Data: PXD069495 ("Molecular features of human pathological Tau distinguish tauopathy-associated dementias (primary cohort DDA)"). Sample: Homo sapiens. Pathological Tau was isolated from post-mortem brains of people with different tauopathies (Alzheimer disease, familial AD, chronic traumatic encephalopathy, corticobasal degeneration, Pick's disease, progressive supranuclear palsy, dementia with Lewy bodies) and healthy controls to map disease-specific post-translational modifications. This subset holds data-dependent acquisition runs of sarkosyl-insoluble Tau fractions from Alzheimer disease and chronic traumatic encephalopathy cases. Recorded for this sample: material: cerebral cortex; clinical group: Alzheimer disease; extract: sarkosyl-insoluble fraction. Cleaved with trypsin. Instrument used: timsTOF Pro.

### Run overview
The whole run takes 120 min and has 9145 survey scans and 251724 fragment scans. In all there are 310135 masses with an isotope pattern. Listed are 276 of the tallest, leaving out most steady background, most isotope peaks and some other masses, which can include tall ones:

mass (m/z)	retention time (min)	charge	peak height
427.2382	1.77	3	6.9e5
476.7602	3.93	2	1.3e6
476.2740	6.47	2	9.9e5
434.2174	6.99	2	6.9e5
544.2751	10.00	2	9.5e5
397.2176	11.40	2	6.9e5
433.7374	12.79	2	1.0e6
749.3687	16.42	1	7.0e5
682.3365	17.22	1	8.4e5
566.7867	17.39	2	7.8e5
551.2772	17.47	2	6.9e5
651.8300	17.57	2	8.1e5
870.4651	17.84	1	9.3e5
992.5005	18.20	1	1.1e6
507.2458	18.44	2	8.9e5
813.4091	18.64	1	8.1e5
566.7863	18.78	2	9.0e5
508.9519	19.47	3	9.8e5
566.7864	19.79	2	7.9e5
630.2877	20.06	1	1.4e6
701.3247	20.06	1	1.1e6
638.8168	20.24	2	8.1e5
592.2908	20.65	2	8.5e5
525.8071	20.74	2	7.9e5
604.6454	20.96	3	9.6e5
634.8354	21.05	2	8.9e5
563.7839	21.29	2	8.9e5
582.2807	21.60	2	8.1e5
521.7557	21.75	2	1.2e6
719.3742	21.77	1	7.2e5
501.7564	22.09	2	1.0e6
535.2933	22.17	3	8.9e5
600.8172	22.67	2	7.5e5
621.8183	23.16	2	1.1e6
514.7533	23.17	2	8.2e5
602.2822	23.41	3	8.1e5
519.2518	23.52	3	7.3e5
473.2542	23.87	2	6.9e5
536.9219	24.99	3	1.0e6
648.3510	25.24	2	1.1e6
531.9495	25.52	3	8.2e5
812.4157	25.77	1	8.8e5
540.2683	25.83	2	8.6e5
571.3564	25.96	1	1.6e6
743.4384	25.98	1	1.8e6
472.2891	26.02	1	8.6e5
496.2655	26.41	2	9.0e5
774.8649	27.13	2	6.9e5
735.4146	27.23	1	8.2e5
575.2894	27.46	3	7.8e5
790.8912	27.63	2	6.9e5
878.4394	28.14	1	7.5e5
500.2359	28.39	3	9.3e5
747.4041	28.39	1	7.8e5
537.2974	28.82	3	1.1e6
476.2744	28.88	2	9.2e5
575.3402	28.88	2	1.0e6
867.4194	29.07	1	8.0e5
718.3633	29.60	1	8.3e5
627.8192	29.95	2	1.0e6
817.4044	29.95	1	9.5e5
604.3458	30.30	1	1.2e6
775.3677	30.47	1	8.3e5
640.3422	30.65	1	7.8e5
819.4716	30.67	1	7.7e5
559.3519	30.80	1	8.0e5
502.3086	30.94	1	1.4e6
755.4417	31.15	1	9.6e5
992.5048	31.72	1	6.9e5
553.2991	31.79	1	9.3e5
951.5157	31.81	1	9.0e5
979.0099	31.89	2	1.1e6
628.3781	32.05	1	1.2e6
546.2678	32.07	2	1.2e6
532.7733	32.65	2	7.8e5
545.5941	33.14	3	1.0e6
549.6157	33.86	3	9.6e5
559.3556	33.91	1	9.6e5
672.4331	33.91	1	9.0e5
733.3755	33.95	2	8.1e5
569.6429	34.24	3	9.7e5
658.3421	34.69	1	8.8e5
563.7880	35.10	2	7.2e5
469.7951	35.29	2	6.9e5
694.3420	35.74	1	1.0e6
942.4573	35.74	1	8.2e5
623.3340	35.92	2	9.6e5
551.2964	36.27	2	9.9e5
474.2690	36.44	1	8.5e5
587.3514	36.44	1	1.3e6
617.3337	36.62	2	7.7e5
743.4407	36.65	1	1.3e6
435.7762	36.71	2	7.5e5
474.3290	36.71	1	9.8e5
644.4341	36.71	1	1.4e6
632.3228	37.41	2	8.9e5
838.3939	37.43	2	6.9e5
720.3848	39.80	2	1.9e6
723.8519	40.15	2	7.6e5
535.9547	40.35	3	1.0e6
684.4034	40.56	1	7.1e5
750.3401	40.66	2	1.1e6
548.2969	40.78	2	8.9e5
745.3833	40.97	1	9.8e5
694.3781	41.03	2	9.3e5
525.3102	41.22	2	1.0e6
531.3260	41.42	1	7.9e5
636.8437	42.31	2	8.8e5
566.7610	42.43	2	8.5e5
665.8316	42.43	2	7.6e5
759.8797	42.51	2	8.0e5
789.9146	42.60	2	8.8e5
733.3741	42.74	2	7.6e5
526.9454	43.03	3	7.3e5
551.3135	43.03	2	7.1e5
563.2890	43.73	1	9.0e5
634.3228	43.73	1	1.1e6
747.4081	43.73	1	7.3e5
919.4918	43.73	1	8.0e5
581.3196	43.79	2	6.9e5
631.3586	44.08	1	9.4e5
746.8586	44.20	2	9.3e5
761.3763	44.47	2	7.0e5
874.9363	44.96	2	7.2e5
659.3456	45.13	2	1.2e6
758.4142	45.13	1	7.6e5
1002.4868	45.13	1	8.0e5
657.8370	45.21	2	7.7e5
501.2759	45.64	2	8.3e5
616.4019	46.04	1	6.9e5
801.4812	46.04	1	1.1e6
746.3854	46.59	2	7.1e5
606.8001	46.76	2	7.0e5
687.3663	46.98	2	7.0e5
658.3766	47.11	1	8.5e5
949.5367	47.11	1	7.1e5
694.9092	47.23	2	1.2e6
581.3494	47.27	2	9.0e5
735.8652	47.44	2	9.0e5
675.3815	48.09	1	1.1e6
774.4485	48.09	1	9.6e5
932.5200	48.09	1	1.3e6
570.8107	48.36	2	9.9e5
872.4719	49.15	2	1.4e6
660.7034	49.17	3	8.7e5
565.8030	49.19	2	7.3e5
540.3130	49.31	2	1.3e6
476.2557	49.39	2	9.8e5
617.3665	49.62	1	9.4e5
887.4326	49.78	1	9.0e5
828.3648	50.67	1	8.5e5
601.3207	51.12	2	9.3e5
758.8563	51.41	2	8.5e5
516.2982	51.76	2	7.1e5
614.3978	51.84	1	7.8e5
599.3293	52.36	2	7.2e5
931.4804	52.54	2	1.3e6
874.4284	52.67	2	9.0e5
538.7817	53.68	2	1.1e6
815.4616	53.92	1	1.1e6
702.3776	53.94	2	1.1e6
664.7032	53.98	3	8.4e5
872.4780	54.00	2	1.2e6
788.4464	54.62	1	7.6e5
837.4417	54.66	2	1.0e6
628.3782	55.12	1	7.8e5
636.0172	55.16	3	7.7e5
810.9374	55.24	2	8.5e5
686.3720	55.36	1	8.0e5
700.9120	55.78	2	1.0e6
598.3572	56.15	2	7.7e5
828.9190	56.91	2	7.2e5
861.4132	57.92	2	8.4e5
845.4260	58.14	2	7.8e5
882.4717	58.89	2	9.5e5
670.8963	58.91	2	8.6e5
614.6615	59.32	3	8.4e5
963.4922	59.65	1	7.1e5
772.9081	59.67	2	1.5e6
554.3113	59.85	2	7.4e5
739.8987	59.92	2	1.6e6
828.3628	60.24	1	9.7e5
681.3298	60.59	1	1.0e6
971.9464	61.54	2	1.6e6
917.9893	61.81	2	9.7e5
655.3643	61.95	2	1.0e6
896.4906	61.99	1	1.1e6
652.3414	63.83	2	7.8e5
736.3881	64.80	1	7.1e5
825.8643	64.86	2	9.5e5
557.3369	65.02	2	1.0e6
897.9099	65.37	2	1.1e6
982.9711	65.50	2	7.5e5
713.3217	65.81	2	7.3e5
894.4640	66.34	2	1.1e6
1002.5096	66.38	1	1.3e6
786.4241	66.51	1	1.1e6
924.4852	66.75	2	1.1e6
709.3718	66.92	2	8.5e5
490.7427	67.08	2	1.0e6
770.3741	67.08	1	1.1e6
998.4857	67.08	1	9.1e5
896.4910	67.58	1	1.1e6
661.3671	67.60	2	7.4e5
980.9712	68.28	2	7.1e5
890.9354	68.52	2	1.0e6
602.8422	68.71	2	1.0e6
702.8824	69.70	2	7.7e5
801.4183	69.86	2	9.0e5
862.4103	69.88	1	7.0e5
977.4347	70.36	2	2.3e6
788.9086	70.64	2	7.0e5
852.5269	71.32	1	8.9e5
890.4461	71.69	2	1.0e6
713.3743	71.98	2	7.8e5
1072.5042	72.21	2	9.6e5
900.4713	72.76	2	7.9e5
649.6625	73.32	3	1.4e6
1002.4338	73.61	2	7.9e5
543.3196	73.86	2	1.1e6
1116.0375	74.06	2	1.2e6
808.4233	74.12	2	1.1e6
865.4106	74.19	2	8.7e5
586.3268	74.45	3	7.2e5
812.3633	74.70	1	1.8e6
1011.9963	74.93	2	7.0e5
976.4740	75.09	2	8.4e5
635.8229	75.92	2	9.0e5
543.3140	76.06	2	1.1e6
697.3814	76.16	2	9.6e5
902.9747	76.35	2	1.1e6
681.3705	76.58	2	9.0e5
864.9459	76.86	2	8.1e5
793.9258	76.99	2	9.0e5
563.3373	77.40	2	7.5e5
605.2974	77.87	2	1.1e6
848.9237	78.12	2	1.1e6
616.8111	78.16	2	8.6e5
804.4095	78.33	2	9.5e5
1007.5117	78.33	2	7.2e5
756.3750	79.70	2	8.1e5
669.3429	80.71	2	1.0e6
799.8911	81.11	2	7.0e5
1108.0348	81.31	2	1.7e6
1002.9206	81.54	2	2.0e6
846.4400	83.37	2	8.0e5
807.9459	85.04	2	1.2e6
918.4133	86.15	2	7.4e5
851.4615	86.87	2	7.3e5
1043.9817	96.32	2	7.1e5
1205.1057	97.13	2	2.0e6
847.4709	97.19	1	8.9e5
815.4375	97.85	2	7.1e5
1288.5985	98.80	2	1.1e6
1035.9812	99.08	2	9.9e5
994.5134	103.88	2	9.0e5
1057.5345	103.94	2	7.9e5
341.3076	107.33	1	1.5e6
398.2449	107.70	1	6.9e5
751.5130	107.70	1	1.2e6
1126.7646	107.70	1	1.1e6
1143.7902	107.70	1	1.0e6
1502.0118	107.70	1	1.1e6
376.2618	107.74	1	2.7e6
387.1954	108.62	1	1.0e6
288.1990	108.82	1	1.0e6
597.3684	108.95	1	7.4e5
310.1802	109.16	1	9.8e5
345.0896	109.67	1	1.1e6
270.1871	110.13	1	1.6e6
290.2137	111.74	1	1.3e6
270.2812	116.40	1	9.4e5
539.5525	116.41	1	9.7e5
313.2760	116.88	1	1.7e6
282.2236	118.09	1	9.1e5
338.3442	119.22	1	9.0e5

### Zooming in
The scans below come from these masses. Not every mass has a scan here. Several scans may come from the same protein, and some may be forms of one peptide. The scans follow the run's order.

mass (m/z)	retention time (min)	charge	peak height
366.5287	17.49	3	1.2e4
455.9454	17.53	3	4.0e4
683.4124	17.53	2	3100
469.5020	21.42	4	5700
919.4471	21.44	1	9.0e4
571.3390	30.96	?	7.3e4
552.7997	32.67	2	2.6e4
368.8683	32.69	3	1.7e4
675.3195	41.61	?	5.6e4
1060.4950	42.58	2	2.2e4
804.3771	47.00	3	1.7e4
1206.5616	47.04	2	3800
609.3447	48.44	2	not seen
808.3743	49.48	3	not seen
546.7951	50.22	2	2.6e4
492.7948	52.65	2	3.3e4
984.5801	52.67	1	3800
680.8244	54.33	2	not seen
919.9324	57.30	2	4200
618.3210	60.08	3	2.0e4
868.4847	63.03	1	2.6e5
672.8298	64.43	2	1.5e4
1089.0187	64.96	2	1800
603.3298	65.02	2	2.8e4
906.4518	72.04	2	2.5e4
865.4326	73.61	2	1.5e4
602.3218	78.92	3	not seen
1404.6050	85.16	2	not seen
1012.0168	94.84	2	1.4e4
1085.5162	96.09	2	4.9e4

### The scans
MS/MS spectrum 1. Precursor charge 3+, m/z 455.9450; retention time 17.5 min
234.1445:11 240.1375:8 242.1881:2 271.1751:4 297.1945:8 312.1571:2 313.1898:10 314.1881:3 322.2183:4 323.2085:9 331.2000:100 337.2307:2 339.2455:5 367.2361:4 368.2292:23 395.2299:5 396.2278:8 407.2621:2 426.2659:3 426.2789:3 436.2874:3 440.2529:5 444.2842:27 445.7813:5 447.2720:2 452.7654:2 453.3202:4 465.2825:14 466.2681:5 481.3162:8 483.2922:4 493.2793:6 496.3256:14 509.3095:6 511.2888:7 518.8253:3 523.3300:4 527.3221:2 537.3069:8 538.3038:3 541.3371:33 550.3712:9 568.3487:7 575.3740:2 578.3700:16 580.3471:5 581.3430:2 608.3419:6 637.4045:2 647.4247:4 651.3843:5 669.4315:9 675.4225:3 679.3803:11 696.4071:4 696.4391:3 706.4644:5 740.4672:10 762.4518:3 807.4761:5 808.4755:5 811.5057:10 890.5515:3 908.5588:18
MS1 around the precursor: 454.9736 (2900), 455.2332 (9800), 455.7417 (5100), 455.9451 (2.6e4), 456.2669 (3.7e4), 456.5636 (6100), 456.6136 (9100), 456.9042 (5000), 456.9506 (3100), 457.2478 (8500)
Candidate: ESLKPAAKPLPSK
Est. probability: 0.99
Source protein: Microtubule-associated protein 1B (MAP1B, P46821)
Assigned peaks: y(2) 234.1445 | y(3) 331.2000 | y(4) 444.2842 | y(5) 541.3371 | y(5)++ 271.1751 | y(6) 669.4315 | y(7) 740.4672 | y(8) 811.5057 | y(9) 908.5588 | y(10)++ 518.8253 | y(11)++ 575.3740 | y(3)-H2O 313.1898 | y(4)-H2O 426.2659 | y(5)-H2O 523.3300 | y(9)-H2O 890.5515 | y(9)-H2O++ 445.7813 | b(3)-H2O 312.1571 | b(4)-H2O 440.2529 | b(5)-H2O 537.3069 | b(6)-H2O 608.3419 | b(7)-H2O 679.3803 | b(8)-H2O 807.4761 | b(9)-H2O++ 452.7654 | b(10)-H2O++ 509.3095 | internal LK 242.1881 | internal KPA 297.1945 | internal KPAA 368.2292 | internal PLPS 395.2299 | internal PAAKP 465.2825 | internal PAAKPL 578.3700

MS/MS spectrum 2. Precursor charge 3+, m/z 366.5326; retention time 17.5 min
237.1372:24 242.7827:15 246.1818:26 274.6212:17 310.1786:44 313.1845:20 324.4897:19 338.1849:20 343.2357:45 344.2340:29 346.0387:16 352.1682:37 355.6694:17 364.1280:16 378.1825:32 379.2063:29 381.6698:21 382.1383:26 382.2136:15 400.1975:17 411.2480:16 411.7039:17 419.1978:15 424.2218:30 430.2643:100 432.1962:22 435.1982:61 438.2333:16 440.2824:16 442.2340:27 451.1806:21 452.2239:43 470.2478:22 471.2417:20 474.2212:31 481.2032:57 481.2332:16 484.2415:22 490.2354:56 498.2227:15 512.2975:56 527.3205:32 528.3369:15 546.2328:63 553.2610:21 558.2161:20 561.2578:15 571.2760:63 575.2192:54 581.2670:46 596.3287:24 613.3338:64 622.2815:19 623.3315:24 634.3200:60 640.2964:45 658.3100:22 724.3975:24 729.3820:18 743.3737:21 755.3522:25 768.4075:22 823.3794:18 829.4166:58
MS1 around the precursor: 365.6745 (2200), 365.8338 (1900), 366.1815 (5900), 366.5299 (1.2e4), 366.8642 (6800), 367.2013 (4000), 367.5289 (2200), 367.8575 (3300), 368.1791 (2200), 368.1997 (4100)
Candidate: PSKEEPSPVK
Est. probability: 0.98
Source protein: Microtubule-associated protein 1B (MAP1B, P46821)
Assigned peaks: y(2) 246.1818 | y(3) 343.2357 | y(4) 430.2643 | y(5) 527.3205 | b(3) 313.1845 | b(4) 442.2340 | b(5) 571.2760 | b(7) 755.3522 | b(7)++ 378.1825 | b(4)-H2O 424.2218 | b(5)-H2O 553.2610 | internal SKEE 474.2212 | internal KEEP 484.2415

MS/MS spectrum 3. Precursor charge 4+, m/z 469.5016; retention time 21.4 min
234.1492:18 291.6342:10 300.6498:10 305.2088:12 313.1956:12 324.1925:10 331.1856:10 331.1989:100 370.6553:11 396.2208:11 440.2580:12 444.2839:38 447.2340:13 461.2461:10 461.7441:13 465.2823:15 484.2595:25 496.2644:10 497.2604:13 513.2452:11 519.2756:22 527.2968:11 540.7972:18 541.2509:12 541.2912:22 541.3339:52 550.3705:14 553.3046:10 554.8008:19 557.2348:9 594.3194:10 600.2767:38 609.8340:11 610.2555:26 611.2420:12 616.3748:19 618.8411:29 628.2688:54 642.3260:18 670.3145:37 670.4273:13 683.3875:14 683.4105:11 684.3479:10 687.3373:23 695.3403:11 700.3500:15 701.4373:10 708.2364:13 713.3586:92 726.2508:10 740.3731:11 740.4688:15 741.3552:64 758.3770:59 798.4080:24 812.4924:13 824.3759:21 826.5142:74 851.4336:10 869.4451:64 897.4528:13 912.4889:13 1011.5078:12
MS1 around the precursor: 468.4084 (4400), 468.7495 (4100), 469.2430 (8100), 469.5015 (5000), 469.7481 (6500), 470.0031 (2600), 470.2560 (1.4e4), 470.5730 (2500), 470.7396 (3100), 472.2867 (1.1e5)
Compared with scan 1, the neutral mass is about 509.16 Da heavier. The peaks in common include scan 1's y(3), y(4), y(5) and y(7).
Candidate: ADS[+79.9663]RESLKPAAKPLPSK
Est. probability: 0.80
Also possible: ADSRES[+79.9663]LKPAAKPLPSK - 0.05
These differ only in where the modification sits.
Source protein: Microtubule-associated protein 1B (MAP1B, P46821)
Assigned peaks for the first candidate: y(3) 331.1989 | y(4) 444.2839 | y(5) 541.3339 | y(7) 740.4688 | y(13)++ 683.4105 | b(6) 726.2508 | b(6)-H3PO4 628.2688 | b(6)-H2O 708.2364 | b(7)-H3PO4 741.3552 | b(8)-H3PO4 869.4451 | b(10)-H3PO4++ 519.2756 | b(12)-H3PO4++ 618.8411 | internal PAAKP 465.2823

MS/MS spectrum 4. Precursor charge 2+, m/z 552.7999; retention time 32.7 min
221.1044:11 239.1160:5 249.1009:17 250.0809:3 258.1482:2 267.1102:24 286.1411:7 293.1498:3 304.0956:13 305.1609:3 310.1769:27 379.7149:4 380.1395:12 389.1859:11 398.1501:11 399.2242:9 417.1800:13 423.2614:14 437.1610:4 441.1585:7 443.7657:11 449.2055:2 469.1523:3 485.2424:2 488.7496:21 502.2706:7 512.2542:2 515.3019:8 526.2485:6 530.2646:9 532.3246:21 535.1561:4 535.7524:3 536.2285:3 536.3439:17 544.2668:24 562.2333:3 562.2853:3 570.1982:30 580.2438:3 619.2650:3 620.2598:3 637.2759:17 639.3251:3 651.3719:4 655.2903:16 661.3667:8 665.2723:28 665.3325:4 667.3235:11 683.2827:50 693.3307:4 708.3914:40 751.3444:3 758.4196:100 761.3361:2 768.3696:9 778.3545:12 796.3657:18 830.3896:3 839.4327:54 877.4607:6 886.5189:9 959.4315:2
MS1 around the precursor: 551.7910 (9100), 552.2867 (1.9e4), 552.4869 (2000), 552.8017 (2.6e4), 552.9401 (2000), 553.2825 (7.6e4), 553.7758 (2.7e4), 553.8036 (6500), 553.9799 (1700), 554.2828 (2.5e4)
Candidate: SMKPEPLFR
Est. probability: 0.98
Source protein: Microtubule-associated protein 1B (MAP1B, P46821)
Assigned peaks: y(4) 532.3246 | y(5) 661.3667 | y(6) 758.4196 | y(6)++ 379.7149 | y(7) 886.5189 | y(7)++ 443.7657 | y(2)-NH3 305.1609 | y(4)-NH3 515.3019 | y(4)-NH3++ 258.1482

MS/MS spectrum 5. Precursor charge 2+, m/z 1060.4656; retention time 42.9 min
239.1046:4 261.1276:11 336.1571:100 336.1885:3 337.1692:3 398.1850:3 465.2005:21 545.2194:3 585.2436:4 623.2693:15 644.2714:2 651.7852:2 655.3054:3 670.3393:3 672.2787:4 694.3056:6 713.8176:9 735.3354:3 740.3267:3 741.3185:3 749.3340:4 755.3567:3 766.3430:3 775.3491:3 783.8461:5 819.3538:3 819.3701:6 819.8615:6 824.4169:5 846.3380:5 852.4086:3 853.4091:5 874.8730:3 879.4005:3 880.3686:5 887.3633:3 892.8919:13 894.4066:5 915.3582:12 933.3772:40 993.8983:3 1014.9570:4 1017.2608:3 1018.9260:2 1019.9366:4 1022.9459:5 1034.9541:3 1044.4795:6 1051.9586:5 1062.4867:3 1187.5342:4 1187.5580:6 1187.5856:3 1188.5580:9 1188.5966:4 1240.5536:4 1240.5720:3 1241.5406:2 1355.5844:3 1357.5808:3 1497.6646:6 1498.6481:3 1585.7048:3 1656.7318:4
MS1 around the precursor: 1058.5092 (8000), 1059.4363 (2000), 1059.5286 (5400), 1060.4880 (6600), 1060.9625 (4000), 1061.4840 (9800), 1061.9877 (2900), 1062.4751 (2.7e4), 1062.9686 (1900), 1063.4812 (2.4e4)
Candidate: TATC[+71.0371]HSSSSPPIDAASAEPYG
Est. probability: 0.99
Source protein: Microtubule-associated protein 1B (MAP1B, P46821)
Assigned peaks: y(2) 239.1046 | y(3) 336.1571 | y(4) 465.2005 | y(6) 623.2693 | y(7) 694.3056 | y(9) 880.3686 | y(12) 1187.5580 | b(5) 585.2436 | b(6) 672.2787 | b(8) 846.3380 | b(9) 933.3772 | b(12) 1240.5536 | b(13) 1355.5844 | b(14)++ 713.8176 | b(15) 1497.6646 | b(15)++ 749.3340 | b(18)++ 892.8919 | b(20)++ 1022.9459 | b(9)-H2O 915.3582 | b(15)-H2O++ 740.3267 | b(16)-H2O++ 783.8461 | b(17)-H2O++ 819.3701 | precursor-NH3++ 1051.9586

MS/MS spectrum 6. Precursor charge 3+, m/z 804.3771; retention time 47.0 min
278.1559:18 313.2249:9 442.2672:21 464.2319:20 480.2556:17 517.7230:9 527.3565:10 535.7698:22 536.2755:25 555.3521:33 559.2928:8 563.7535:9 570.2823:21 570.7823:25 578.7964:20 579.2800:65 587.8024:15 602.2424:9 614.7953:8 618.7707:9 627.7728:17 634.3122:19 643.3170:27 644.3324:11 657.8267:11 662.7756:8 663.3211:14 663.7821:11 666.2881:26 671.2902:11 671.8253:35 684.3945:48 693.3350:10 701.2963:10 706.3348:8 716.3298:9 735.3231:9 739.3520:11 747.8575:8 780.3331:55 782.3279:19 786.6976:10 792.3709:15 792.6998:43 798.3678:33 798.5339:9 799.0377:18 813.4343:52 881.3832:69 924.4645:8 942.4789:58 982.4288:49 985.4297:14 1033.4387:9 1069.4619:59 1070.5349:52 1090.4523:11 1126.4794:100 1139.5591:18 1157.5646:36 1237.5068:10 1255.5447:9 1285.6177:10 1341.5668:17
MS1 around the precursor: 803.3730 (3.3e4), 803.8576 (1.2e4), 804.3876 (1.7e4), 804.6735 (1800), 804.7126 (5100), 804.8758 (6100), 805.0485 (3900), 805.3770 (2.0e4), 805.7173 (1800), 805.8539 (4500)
Candidate: KIAELEEEQSQGSTTNSDWMK
Est. probability: 0.99
Source protein: Microtubule-associated protein 1B (MAP1B, P46821)
Assigned peaks: y(2) 278.1559 | y(3) 464.2319 | y(5) 666.2881 | y(6) 780.3331 | y(7) 881.3832 | y(8) 982.4288 | y(9) 1069.4619 | y(10) 1126.4794 | y(10)++ 563.7535 | y(11)++ 627.7728 | y(12) 1341.5668 | y(12)++ 671.2902 | y(13)++ 735.3231 | y(17)++ 985.4297 | b(3) 313.2249 | b(4) 442.2672 | b(5) 555.3521 | b(6) 684.3945 | b(7) 813.4343 | b(8) 942.4789 | b(9) 1070.5349 | b(9)++ 535.7698 | b(10) 1157.5646 | b(10)++ 579.2800 | b(11) 1285.6177 | b(11)++ 643.3170 | b(12)++ 671.8253 | y(11)-NH3 1237.5068 | y(11)-H2O++ 618.7707 | y(12)-NH3++ 662.7756 | b(8)-H2O 924.4645 | b(10)-H2O 1139.5591 | b(10)-H2O++ 570.2823 | b(10)-NH3++ 570.7823 | b(11)-H2O++ 634.3122 | b(12)-NH3++ 663.3211 | b(13)-H2O++ 706.3348 | a(5) 527.3565 | precursor-H2O+++ 798.3678 | b(9)++ iso1 536.2755

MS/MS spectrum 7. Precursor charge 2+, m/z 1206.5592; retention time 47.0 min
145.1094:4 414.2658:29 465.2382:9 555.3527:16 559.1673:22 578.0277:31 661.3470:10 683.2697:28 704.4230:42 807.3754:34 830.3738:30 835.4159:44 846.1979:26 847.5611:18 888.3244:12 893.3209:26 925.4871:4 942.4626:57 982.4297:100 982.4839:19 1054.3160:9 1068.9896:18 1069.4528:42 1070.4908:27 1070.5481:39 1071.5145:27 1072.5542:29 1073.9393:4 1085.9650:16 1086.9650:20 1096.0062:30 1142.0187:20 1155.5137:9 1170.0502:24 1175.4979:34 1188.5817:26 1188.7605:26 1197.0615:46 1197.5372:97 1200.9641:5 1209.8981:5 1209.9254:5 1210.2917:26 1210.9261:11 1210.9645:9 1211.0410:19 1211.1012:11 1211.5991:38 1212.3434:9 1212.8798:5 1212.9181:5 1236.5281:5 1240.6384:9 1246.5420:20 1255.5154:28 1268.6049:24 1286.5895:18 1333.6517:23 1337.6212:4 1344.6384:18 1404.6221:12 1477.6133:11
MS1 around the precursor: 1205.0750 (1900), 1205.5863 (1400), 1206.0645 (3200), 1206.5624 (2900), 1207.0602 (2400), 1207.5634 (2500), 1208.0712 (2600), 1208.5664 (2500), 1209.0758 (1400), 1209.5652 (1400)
Candidate: KIAELEEEQSQGSTTNSDWMK selected as M+1
Est. probability: 0.20
Also possible: KIAELEEEQ[+0.9840]SQGSTTNSDWMK - 0.15; KIAELEEEQSQ[+0.9840]GSTTNSDWMK - 0.05
Source protein: Microtubule-associated protein 1B (MAP1B, P46821), if the peptide is right
Assigned peaks for the first candidate: y(8) 982.4297 | y(9) 1069.4528 | y(20)++ 1142.0187 | b(5) 555.3527 | b(8) 942.4626 | b(9) 1070.5481 | y(11)-H2O 1236.5281 | b(11)-NH3 1268.6049 | b(15)-H2O++ 807.3754 | precursor-H2O++ 1197.0615 | precursor-NH3++ 1197.5372

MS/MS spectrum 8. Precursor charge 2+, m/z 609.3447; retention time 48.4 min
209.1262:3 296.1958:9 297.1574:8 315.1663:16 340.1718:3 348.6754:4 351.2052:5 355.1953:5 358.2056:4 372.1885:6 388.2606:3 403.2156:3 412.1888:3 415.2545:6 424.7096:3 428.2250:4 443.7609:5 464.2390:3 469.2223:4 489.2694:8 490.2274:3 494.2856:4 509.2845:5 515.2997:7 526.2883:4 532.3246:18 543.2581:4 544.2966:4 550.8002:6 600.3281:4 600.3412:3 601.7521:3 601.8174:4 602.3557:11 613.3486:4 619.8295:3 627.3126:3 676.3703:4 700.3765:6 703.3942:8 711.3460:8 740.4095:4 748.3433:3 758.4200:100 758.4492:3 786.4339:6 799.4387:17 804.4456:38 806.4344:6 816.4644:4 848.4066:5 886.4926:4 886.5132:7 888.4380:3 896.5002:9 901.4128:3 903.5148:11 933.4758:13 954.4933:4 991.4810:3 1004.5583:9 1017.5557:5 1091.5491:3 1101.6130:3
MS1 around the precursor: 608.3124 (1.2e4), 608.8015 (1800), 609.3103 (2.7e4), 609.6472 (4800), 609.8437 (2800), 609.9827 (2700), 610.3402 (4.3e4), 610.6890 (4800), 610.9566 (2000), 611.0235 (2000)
Against scan 4, this peptide measures about 113.09 Da heavier. Recurring here: that scan's y(4), y(6), y(7) and y(7)++.
Candidate: LSMKPEPLFR
Est. probability: 0.98
Source protein: Microtubule-associated protein 1B (MAP1B, P46821)
Assigned peaks: y(4) 532.3246 | y(6) 758.4200 | y(7) 886.5132 | y(7)++ 443.7609 | y(8) 1017.5557 | y(8)++ 509.2845 | b(8) 896.5002 | y(4)-NH3 515.2997 | y(6)-H2O 740.4095 | precursor-H2O++ 600.3281 | internal KPE 355.1953

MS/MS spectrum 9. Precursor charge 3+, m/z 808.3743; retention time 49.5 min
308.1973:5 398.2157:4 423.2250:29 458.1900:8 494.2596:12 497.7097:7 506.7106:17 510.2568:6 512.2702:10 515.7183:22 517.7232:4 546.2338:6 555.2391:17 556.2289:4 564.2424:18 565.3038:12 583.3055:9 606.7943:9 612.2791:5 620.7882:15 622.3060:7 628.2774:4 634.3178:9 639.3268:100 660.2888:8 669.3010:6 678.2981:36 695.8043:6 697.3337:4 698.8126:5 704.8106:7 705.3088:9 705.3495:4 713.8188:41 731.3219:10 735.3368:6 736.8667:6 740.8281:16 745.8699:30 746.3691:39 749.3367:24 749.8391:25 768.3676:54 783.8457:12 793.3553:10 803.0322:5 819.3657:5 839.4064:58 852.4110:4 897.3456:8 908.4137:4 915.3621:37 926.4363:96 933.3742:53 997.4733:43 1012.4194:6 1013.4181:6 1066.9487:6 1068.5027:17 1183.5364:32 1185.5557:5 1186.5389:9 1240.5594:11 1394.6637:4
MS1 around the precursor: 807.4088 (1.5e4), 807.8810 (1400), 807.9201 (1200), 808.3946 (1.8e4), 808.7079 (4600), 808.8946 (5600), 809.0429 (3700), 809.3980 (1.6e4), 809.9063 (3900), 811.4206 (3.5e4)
Compared with scan 5, the neutral mass is about 303.18 Da heavier. The peaks in common include that scan's b(9), b(12), b(14)++ and b(15)++. Moved by the same mass: scan 5's y(3) to 639.3268 (y(5) here), y(4) to 768.3676 (y(6) here), y(6) to 926.4363 (y(8) here), y(7) to 997.4733 (y(9) here), y(9) to 1183.5364 (y(11) here).
Candidate: TATC[+71.0371]HSSSSPPIDAASAEPYGFR
Est. probability: 0.90
Source protein: Microtubule-associated protein 1B (MAP1B, P46821)
Assigned peaks: y(5) 639.3268 | y(6) 768.3676 | y(7) 839.4064 | y(8) 926.4363 | y(9) 997.4733 | y(10) 1068.5027 | y(11) 1183.5364 | y(13)++ 697.3337 | y(14)++ 745.8699 | b(9) 933.3742 | b(10)++ 515.7183 | b(11)++ 564.2424 | b(12) 1240.5594 | b(12)++ 620.7882 | b(13)++ 678.2981 | b(14)++ 713.8188 | b(15)++ 749.3367 | y(5)-NH3 622.3060 | y(14)-H2O++ 736.8667 | b(9)-H2O 915.3621 | b(9)-H2O++ 458.1900 | b(10)-H2O 1012.4194 | b(10)-H2O++ 506.7106 | b(11)-H2O++ 555.2391 | b(13)-H2O++ 669.3010 | b(14)-H2O++ 704.8106 | b(16)-H2O++ 783.8457 | b(17)-H2O++ 819.3657 | internal PPI 308.1973 | internal PPID 423.2250 | internal PPIDA 494.2596 | b(14)-H2O++ iso1 705.3088 | y(14)++ iso1 746.3691 | b(15)++ iso1 749.8391 | b(10)-H2O iso1 1013.4181

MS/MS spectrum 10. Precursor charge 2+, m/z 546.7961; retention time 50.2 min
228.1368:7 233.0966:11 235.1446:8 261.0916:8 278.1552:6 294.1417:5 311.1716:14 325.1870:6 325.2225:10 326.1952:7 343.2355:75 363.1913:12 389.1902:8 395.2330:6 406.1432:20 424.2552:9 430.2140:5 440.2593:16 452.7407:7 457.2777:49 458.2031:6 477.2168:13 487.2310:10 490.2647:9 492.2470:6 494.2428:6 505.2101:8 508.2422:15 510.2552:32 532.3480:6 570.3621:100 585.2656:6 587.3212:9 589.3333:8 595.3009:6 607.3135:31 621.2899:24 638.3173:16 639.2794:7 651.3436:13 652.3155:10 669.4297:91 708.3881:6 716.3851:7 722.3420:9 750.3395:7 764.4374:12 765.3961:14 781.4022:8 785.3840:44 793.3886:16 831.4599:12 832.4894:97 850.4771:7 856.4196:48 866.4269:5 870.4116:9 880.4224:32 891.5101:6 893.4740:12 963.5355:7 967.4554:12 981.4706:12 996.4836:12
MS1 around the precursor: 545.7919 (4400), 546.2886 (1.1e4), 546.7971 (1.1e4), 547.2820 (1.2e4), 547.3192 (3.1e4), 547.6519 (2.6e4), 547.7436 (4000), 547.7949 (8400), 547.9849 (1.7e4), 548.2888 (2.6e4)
Candidate: EMYVLNPVK
Est. probability: 0.99
Source protein: Microtubule-associated protein 1B (MAP1B, P46821)
Assigned peaks: y(3) 343.2355 | y(4) 457.2777 | y(5) 570.3621 | y(6) 669.4297 | y(7) 832.4894 | y(8) 963.5355 | b(2) 261.0916 | y(3)-H2O 325.2225 | b(3)-H2O 406.1432 | b(4)-H2O 505.2101 | a(2) 233.0966 | internal LN 228.1368 | internal NPV 311.1716 | internal LNP 325.1870 | internal VLNP 424.2552 | internal YVLN 490.2647

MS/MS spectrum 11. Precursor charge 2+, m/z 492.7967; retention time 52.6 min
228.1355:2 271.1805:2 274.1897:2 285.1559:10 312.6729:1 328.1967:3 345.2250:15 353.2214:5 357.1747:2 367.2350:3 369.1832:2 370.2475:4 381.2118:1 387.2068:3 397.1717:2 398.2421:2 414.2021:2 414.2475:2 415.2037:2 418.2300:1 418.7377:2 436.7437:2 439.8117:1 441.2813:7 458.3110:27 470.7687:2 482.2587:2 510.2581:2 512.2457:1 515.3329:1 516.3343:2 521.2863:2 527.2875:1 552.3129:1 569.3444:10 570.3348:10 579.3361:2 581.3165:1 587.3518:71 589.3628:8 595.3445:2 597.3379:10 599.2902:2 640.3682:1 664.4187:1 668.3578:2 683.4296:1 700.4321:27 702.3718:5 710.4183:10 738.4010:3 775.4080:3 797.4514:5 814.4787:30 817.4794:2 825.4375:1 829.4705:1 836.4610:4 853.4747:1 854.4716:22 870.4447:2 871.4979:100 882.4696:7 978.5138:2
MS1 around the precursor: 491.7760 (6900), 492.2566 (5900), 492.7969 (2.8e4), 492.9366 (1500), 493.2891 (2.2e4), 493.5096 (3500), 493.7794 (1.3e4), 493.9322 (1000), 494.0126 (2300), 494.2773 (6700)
Candidate: IGNIELGIR
Est. probability: 0.99
Source protein: Microtubule-associated protein 1B (MAP1B, P46821)
Assigned peaks: y(3) 345.2250 | y(4) 458.3110 | y(5) 587.3518 | y(6) 700.4321 | y(7) 814.4787 | y(8) 871.4979 | b(3) 285.1559 | b(4) 398.2421 | b(5) 527.2875 | b(6) 640.3682 | y(2)-NH3 271.1805 | y(3)-NH3 328.1967 | y(4)-NH3 441.2813 | y(5)-H2O 569.3444 | y(5)-NH3 570.3348 | y(7)-NH3 797.4514 | y(8)-NH3 854.4716 | b(4)-NH3 381.2118 | b(5)-NH3 510.2581 | a(4) 370.2475 | internal NI 228.1355 | internal NIE 357.1747 | internal GNIE 414.2021

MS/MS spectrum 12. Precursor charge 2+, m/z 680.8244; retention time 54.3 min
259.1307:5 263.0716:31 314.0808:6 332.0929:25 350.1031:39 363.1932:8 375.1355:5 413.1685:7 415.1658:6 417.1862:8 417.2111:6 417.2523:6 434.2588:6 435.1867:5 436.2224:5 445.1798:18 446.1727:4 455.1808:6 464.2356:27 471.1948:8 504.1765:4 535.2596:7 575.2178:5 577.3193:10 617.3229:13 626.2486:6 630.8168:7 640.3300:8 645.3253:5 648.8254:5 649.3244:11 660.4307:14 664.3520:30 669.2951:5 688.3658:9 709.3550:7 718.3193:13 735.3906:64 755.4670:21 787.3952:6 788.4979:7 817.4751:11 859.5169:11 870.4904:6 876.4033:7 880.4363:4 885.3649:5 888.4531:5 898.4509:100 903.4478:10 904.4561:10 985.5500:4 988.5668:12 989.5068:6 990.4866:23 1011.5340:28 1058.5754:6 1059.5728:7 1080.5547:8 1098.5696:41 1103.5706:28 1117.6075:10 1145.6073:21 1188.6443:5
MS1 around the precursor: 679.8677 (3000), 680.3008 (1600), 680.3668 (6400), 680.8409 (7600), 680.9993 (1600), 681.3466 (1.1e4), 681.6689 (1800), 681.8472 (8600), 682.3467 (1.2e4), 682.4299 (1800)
Candidate: DM[+15.9949]SLYASLTSEK
Est. probability: 0.99
Source protein: Microtubule-associated protein 1B (MAP1B, P46821)
Assigned peaks: y(3) 363.1932 | y(4) 464.2356 | y(5) 577.3193 | y(6) 664.3520 | y(7) 735.3906 | y(8) 898.4509 | y(9) 1011.5340 | y(10) 1098.5696 | b(2) 263.0716 | b(3) 350.1031 | b(5) 626.2486 | y(2)-NH3 259.1307 | y(8)-H2O 880.4363 | y(10)-H2O 1080.5547 | b(3)-H2O 332.0929 | b(4)-H2O 445.1798

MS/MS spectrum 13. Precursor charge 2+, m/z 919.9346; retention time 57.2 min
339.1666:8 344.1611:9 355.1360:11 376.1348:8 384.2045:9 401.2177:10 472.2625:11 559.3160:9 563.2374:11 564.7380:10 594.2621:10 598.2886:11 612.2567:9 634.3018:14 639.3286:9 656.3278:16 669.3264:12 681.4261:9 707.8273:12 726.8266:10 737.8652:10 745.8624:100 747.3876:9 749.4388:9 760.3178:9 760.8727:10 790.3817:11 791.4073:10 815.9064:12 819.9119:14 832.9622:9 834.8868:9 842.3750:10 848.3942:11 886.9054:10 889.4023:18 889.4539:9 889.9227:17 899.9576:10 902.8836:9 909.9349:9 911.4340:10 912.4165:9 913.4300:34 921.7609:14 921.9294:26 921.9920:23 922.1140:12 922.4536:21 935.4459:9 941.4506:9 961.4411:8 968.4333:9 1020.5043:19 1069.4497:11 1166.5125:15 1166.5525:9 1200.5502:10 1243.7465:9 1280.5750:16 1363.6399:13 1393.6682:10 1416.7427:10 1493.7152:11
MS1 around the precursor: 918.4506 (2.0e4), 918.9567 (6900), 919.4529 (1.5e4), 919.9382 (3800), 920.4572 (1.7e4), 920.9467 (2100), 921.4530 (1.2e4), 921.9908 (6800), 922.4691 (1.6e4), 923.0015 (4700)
Against scan 9, this peptide measures about 584.25 Da lighter. The peaks in common include that scan's y(5) and y(14)++. Shifted by that mass: scan 9's b(12) to 656.3278 (b(7) here).
Candidate: SSSSPPIDAASAEPYGFR
Est. probability: 0.60
Source protein: Microtubule-associated protein 1B (MAP1B, P46821), if the peptide is right
Assigned peaks: y(5) 639.3286 | y(13) 1393.6682 | y(14)++ 745.8624 | b(7) 656.3278 | b(9) 842.3750 | b(10) 913.4300 | b(13) 1200.5502 | y(11)-NH3 1166.5125 | precursor-NH3++ 911.4340

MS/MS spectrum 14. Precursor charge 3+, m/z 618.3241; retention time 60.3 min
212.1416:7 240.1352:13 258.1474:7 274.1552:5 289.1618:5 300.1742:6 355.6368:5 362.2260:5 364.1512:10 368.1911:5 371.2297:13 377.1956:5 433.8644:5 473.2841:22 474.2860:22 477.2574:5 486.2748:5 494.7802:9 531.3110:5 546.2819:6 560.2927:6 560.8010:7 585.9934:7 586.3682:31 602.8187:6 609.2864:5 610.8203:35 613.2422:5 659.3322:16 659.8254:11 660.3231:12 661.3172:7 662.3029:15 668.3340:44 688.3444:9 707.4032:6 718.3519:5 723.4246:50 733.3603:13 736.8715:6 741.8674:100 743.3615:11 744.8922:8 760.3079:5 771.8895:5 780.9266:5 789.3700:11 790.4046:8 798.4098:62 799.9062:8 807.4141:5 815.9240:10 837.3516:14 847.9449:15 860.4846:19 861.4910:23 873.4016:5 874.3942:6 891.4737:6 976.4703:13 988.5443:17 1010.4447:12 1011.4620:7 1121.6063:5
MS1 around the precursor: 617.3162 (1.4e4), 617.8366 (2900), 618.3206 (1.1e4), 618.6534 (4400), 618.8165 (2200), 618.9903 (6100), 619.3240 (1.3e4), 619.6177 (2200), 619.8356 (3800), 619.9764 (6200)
Candidate: ASVLFDTMQHHLALNR
Est. probability: 0.99
Source protein: Microtubule-associated protein 1B (MAP1B, P46821)
Assigned peaks: y(2) 289.1618 | y(4) 473.2841 | y(5) 586.3682 | y(6) 723.4246 | y(7) 860.4846 | y(8) 988.5443 | y(8)++ 494.7802 | y(9)++ 560.2927 | y(10)++ 610.8203 | y(11)++ 668.3340 | y(12)++ 741.8674 | y(13)++ 798.4098 | y(14)++ 847.9449 | b(3) 258.1474 | b(4) 371.2297 | y(11)-H2O++ 659.3322 | y(11)-NH3++ 659.8254 | y(12)-NH3++ 733.3603 | b(3)-H2O 240.1352 | internal FDT 364.1512 | y(11)-NH3++ iso1 660.3231

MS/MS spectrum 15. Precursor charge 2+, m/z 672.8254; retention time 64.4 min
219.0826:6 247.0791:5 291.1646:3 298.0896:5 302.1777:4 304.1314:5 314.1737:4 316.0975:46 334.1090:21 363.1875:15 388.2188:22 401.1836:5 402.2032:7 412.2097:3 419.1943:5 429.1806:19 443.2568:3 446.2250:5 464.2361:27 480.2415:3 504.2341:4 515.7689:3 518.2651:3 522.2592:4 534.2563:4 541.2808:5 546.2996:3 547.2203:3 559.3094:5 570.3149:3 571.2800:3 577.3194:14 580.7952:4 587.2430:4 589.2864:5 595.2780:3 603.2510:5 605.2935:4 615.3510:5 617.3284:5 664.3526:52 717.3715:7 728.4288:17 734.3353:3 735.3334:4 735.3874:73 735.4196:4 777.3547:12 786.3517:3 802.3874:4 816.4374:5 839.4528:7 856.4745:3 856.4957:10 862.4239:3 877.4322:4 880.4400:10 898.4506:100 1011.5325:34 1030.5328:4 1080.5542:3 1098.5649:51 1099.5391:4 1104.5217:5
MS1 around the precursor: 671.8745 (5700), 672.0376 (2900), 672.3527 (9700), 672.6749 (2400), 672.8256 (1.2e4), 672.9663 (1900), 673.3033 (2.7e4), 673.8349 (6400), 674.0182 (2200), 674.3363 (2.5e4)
Relative to scan 12, the neutral mass is about 16.00 Da lighter. Recurring here: that scan's y(3), y(4), y(5), y(6), y(7), y(8), y(9) and y(10). Shifted by that mass: that scan's b(3) to 334.1090.
Candidate: DMSLYASLTSEK
Est. probability: 0.99
Source protein: Microtubule-associated protein 1B (MAP1B, P46821)
Assigned peaks: y(3) 363.1875 | y(4) 464.2361 | y(5) 577.3194 | y(6) 664.3526 | y(7) 735.3874 | y(8) 898.4506 | y(9) 1011.5325 | y(10) 1098.5649 | b(3) 334.1090 | y(4)-H2O 446.2250 | y(5)-H2O 559.3094 | y(7)-H2O 717.3715 | y(8)-H2O 880.4400 | y(10)-H2O 1080.5542 | y(10)-NH3++ 541.2808 | b(3)-H2O 316.0975 | b(4)-H2O 429.1806 | a(2) 219.0826

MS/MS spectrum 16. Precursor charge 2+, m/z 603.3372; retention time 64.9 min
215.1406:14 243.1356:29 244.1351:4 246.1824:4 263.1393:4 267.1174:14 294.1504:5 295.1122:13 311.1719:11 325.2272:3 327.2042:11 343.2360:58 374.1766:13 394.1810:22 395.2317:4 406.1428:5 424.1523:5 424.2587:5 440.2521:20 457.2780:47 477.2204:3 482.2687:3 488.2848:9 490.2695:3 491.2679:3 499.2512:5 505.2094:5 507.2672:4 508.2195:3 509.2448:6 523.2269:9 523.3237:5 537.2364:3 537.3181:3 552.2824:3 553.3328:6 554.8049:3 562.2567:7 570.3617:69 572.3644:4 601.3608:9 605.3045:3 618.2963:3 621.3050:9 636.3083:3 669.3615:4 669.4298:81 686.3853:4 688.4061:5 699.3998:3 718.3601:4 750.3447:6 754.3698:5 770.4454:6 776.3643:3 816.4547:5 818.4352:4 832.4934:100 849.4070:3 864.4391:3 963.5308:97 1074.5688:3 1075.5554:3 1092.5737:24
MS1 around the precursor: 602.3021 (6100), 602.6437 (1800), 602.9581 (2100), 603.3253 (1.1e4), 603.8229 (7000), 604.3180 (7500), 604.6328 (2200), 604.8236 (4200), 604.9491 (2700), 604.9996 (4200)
Compared with scan 10, this peptide measures about 113.08 Da heavier. The peaks in common include scan 10's y(3), y(4), y(5), y(6), y(7) and y(8). Shifted by that mass: scan 10's b(2) to 374.1766 (b(3) here).
Candidate: LEMYVLNPVK
Est. probability: 0.99
Source protein: Microtubule-associated protein 1B (MAP1B, P46821)
Assigned peaks: y(2) 246.1824 | y(3) 343.2360 | y(4) 457.2780 | y(5) 570.3617 | y(6) 669.4298 | y(7) 832.4934 | y(8) 963.5308 | y(8)++ 482.2687 | y(9) 1092.5737 | b(2) 243.1356 | b(3) 374.1766 | b(4) 537.2364 | b(5) 636.3083 | y(4)-NH3 440.2521 | y(5)-NH3 553.3328 | y(9)-H2O 1074.5688 | y(9)-NH3 1075.5554 | b(5)-H2O 618.2963 | a(2) 215.1406 | a(4) 509.2448 | internal YV 263.1393 | internal MY-CO 267.1174 | internal MY 295.1122 | internal NPV 311.1719 | internal VLN 327.2042 | internal MYV 394.1810 | internal EMY-H2O 406.1428 | internal EMY 424.1523 | internal VLNP 424.2587 | internal YVLN 490.2695 | internal MYVL 507.2672 | internal EMYV 523.2269

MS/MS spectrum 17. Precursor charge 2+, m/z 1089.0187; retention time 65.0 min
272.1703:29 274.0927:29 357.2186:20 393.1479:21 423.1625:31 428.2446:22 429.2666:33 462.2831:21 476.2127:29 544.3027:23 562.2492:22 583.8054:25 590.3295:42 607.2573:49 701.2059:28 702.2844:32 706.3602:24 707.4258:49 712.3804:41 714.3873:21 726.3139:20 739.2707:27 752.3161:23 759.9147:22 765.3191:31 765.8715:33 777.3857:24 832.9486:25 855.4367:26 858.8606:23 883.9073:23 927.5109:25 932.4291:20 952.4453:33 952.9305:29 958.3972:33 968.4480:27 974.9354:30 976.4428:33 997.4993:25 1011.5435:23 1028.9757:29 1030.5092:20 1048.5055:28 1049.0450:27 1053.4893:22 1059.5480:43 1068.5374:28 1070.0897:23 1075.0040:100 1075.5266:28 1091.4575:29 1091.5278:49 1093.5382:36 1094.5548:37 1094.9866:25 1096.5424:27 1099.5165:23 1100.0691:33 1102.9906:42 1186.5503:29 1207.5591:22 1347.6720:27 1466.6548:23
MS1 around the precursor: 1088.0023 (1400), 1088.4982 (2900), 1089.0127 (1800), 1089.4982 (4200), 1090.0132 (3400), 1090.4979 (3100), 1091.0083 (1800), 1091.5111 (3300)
Candidate: YESSLYSQEYSKPADVTPL
Est. probability: 0.65
Source protein: Microtubule-associated protein 1B (MAP1B, P46821), if the peptide is right
Assigned peaks: y(4) 429.2666 | y(5) 544.3027 | y(7) 712.3804 | y(9) 927.5109 | y(12) 1347.6720 | b(8) 958.3972 | b(17)++ 974.9354 | b(5)-H2O 562.2492

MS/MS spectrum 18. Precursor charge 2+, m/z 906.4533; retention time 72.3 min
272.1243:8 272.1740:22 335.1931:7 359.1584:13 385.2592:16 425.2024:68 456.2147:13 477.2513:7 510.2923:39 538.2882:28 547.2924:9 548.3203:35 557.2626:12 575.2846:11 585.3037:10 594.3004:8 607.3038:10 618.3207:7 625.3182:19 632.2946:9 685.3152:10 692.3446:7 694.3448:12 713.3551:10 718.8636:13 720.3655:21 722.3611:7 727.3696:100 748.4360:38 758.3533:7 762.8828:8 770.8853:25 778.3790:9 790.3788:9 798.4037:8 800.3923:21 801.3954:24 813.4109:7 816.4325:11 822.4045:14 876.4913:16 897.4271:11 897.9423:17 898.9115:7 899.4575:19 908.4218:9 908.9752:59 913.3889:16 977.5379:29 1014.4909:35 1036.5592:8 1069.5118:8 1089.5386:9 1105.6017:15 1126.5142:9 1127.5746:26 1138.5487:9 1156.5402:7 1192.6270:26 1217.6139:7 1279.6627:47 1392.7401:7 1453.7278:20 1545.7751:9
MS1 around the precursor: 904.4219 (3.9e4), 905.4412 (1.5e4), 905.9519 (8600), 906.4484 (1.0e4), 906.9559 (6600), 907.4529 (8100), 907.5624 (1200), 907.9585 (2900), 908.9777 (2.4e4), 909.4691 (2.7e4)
Candidate: GDVSPTQIDVSQFGSFK
Est. probability: 0.99
Source protein: Microtubule-associated protein 1B (MAP1B, P46821)
Assigned peaks: y(5) 585.3037 | y(6) 713.3551 | y(7) 800.3923 | y(8) 899.4575 | y(9) 1014.4909 | y(10) 1127.5746 | y(13) 1453.7278 | y(13)++ 727.3696 | y(14)++ 770.8853 | b(3) 272.1243 | b(4) 359.1584 | b(5) 456.2147 | b(6) 557.2626 | b(7) 685.3152 | b(8) 798.4037 | y(13)-NH3++ 718.8636 | precursor-H2O++ 897.4271 | precursor-NH3++ 897.9423

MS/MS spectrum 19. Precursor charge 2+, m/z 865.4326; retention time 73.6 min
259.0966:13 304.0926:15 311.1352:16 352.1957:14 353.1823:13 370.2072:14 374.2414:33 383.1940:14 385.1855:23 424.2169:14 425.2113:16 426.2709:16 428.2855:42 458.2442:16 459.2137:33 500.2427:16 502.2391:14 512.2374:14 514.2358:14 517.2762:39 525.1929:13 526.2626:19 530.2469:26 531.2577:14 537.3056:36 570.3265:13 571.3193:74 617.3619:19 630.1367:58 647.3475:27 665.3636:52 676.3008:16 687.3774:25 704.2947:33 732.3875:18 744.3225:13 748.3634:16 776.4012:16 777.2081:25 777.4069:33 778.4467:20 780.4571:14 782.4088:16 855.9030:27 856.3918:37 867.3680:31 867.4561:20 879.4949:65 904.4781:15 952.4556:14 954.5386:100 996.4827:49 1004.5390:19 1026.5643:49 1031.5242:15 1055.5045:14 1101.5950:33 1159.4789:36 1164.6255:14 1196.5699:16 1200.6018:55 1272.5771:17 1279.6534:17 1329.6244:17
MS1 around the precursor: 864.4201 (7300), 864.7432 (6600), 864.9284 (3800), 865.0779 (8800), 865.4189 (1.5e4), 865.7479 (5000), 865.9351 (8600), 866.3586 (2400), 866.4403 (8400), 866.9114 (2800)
Candidate: SIEEAC[+71.0371]FTLQYLNK
Est. probability: 0.99
Source protein: Microtubule-associated protein 1B (MAP1B, P46821)
Assigned peaks: y(3) 374.2414 | y(4) 537.3056 | y(5) 665.3636 | y(6) 778.4467 | y(7) 879.4949 | y(8) 1026.5643 | y(9) 1200.6018 | b(4) 459.2137 | b(5) 530.2469 | b(6) 704.2947 | b(5)-H2O 512.2374 | a(6) 676.3008

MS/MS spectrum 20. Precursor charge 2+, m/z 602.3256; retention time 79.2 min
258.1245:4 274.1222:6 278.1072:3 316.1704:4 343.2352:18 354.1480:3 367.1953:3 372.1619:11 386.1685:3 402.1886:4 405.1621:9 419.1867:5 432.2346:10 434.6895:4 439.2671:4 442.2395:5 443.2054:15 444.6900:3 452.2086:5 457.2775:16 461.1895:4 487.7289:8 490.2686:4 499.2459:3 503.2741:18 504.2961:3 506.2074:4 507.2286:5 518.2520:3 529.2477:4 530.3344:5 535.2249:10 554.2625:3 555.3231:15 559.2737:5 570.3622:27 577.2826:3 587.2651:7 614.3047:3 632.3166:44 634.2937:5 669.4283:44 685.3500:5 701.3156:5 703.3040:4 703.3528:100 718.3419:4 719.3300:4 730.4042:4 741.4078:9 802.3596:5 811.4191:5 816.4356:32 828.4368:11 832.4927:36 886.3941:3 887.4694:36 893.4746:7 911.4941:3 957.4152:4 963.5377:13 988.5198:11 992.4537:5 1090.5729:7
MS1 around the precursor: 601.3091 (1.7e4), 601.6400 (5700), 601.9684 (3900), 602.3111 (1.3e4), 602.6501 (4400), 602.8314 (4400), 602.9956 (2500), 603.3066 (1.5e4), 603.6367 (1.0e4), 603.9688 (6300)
Relative to scan 16, the neutral mass is about 2.02 Da lighter. Recurring here: scan 16's y(3), y(4), y(5), y(6) and y(7). Shifted by that mass: that scan's b(3) to 372.1619, b(4) to 535.2249, b(5) to 634.2937, y(9) to 1090.5729.
Candidate: LE[-18.0106]M[+15.9949]YVLNPVK
Est. probability: 0.90
Source protein: Microtubule-associated protein 1B (MAP1B, P46821)
Assigned peaks: y(3) 343.2352 | y(4) 457.2775 | y(5) 570.3622 | y(6) 669.4283 | y(7) 832.4927 | y(8)++ 490.2686 | y(9) 1090.5729 | b(3) 372.1619 | b(4) 535.2249 | b(5) 634.2937 | y(4)-H2O 439.2671 | b(3)-H2O 354.1480 | a(4) 507.2286

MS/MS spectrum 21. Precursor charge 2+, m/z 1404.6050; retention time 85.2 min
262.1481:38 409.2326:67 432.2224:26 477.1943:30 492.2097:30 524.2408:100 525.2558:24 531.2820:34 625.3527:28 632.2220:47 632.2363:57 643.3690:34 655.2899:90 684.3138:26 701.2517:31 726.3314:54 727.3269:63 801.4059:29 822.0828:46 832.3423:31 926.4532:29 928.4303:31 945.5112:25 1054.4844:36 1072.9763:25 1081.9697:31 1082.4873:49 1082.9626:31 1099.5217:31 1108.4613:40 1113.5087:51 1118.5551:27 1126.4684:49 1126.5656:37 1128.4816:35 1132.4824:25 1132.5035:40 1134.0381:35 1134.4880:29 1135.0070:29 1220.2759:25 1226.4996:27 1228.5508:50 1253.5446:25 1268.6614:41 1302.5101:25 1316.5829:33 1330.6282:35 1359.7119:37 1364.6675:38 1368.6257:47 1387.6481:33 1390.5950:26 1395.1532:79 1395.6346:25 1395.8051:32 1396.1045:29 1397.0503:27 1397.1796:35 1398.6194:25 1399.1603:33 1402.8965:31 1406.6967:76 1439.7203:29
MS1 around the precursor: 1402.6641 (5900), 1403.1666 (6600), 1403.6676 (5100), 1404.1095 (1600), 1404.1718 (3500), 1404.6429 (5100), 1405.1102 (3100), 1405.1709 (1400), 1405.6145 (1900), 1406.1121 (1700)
Candidate: SEQSSMSIEFGQESPEQ[+0.9840]SLAMDFSR
Est. probability: 0.30
Also possible: SEQSSMSIEFGQESPEQSLAMDFSR selected as M+1 - 0.10; SEQSSMSIEFGQ[+0.9840]ESPEQSLAMDFSR - 0.05
Source protein: Microtubule-associated protein 1B (MAP1B, P46821), if the peptide is right
Assigned peaks for the first candidate: y(2) 262.1481 | y(4) 524.2408 | y(5) 655.2899 | y(6) 726.3314 | y(8) 926.4532 | y(12) 1368.6257 | b(10) 1126.4684 | b(6)-H2O 632.2363 | b(8)-H2O 832.3423 | b(10)-H2O 1108.4613 | precursor-NH3++ 1396.1045

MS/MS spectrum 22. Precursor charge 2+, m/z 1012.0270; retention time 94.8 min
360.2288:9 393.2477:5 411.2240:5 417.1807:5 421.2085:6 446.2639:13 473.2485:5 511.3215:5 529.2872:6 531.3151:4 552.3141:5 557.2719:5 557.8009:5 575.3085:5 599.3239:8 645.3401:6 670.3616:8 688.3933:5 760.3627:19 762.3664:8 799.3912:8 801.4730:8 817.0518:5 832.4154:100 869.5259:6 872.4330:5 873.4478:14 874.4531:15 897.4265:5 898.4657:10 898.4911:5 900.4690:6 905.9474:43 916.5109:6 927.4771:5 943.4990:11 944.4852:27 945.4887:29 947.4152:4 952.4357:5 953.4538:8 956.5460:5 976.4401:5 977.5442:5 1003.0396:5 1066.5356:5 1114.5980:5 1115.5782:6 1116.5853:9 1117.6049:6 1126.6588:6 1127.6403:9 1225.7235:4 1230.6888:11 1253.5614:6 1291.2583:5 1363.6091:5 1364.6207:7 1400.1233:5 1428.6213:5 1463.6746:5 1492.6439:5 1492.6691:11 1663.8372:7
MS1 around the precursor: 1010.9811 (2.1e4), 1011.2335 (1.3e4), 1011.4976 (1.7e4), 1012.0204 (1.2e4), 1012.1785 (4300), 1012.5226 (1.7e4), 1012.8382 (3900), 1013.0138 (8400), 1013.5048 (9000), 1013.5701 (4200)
Candidate: VLFPGNSTQYN[+0.9840]ILEGLEK
Est. probability: 0.70
Also possible: VLFPGN[+0.9840]STQYNILEGLEK - 0.15
These differ only in where the modification sits.
Source protein: Microtubule-associated protein 1B (MAP1B, P46821)
Assigned peaks for the first candidate: y(4) 446.2639 | y(5) 575.3085 | y(6) 688.3933 | y(7) 801.4730 | y(8) 916.5109 | y(15) 1663.8372 | y(15)++ 832.4154 | y(16)++ 905.9474 | b(3) 360.2288 | b(9) 944.4852 | y(8)-H2O 898.4911 | y(16)-NH3++ 897.4265 | b(8)-NH3 799.3912 | b(9)-NH3 927.4771 | precursor-H2O++ 1003.0396 | b(9) iso1 945.4887

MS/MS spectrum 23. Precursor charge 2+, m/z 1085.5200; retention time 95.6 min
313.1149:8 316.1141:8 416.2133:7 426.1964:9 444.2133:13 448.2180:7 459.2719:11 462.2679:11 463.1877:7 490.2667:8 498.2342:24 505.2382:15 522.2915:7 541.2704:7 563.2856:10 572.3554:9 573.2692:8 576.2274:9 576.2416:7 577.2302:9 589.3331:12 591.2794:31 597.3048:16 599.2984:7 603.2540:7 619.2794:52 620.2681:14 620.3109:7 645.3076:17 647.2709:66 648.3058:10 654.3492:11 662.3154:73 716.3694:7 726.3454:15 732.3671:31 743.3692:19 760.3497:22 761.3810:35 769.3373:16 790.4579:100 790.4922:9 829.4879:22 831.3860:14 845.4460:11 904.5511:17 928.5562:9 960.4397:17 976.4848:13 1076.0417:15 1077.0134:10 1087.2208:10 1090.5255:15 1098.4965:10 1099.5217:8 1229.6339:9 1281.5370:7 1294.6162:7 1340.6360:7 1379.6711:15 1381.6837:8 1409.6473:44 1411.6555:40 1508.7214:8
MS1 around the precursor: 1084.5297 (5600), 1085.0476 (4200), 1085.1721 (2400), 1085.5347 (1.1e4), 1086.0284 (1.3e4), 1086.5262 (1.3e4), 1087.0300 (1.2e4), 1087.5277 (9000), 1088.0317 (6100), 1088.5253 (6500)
Candidate: GDSALFAVN[+0.9840]GFNMLINGGSER
Est. probability: 0.98
Source protein: Microtubule-associated protein 1B (MAP1B, P46821)
Assigned peaks: y(4) 448.2180 | y(5) 505.2382 | y(6) 619.2794 | y(7) 732.3671 | y(8) 845.4460 | y(9) 976.4848 | y(10) 1090.5255 | y(12) 1294.6162 | y(13) 1409.6473 | y(14) 1508.7214 | b(5) 444.2133 | b(6) 591.2794 | b(7) 662.3154 | b(8) 761.3810 | b(4)-H2O 313.1149 | b(5)-H2O 426.1964 | b(6)-H2O 573.2692 | b(8)-H2O 743.3692 | a(5) 416.2133 | a(6) 563.2856 | precursor-NH3++ 1077.0134

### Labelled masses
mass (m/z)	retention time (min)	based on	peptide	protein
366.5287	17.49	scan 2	PSKEEPSPVK	MAP1B
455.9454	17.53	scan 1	ESLKPAAKPLPSK	MAP1B
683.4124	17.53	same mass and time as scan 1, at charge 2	ESLKPAAKPLPSK	MAP1B
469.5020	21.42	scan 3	ADS[+79.9663]RESLKPAAKPLPSK (site uncertain)	MAP1B
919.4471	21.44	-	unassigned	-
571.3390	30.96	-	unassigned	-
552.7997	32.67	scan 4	SMKPEPLFR	MAP1B
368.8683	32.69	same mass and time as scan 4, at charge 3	SMKPEPLFR	MAP1B
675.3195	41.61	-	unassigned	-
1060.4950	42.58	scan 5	TATC[+71.0371]HSSSSPPIDAASAEPYG	MAP1B
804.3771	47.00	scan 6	KIAELEEEQSQGSTTNSDWMK	MAP1B
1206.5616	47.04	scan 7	KIAELEEEQSQGSTTNSDWMK selected as M+1 (only a guess)	MAP1B, if the peptide is right
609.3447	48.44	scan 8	LSMKPEPLFR	MAP1B
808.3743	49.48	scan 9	TATC[+71.0371]HSSSSPPIDAASAEPYGFR	MAP1B
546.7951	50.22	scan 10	EMYVLNPVK	MAP1B
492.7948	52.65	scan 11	IGNIELGIR	MAP1B
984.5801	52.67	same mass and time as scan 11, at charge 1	IGNIELGIR	MAP1B
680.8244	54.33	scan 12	DM[+15.9949]SLYASLTSEK	MAP1B
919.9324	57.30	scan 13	SSSSPPIDAASAEPYGFR (uncertain)	MAP1B, if the peptide is right
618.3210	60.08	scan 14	ASVLFDTMQHHLALNR	MAP1B
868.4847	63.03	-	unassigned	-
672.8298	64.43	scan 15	DMSLYASLTSEK	MAP1B
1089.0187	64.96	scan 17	YESSLYSQEYSKPADVTPL (uncertain)	MAP1B, if the peptide is right
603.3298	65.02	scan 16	LEMYVLNPVK	MAP1B
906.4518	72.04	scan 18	GDVSPTQIDVSQFGSFK	MAP1B
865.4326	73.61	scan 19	SIEEAC[+71.0371]FTLQYLNK	MAP1B
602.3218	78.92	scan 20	LE[-18.0106]M[+15.9949]YVLNPVK	MAP1B
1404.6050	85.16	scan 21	SEQSSMSIEFGQESPEQ[+0.9840]SLAMDFSR (only a guess)	MAP1B, if the peptide is right
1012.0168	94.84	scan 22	VLFPGNSTQYN[+0.9840]ILEGLEK (site uncertain)	MAP1B
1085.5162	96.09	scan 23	GDSALFAVN[+0.9840]GFNMLINGGSER	MAP1B

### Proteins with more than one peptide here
- Scans 1, 2, 3, 4, 5, 6, 8, 9, 10, 11, 12, 14, 15, 16, 18, 19, 20, 22 and 23: 17 peptides of Microtubule-associated protein 1B (MAP1B, P46821). These scans cover residues 56-64, 270-290, 327-347, 377-400, 420-429, 487-504, 539-555, 608-617, 1498-1514, 1758-1769 and 1811-1849 of its 2468 residues. Scans 7, 13, 17 and 21 may belong here too.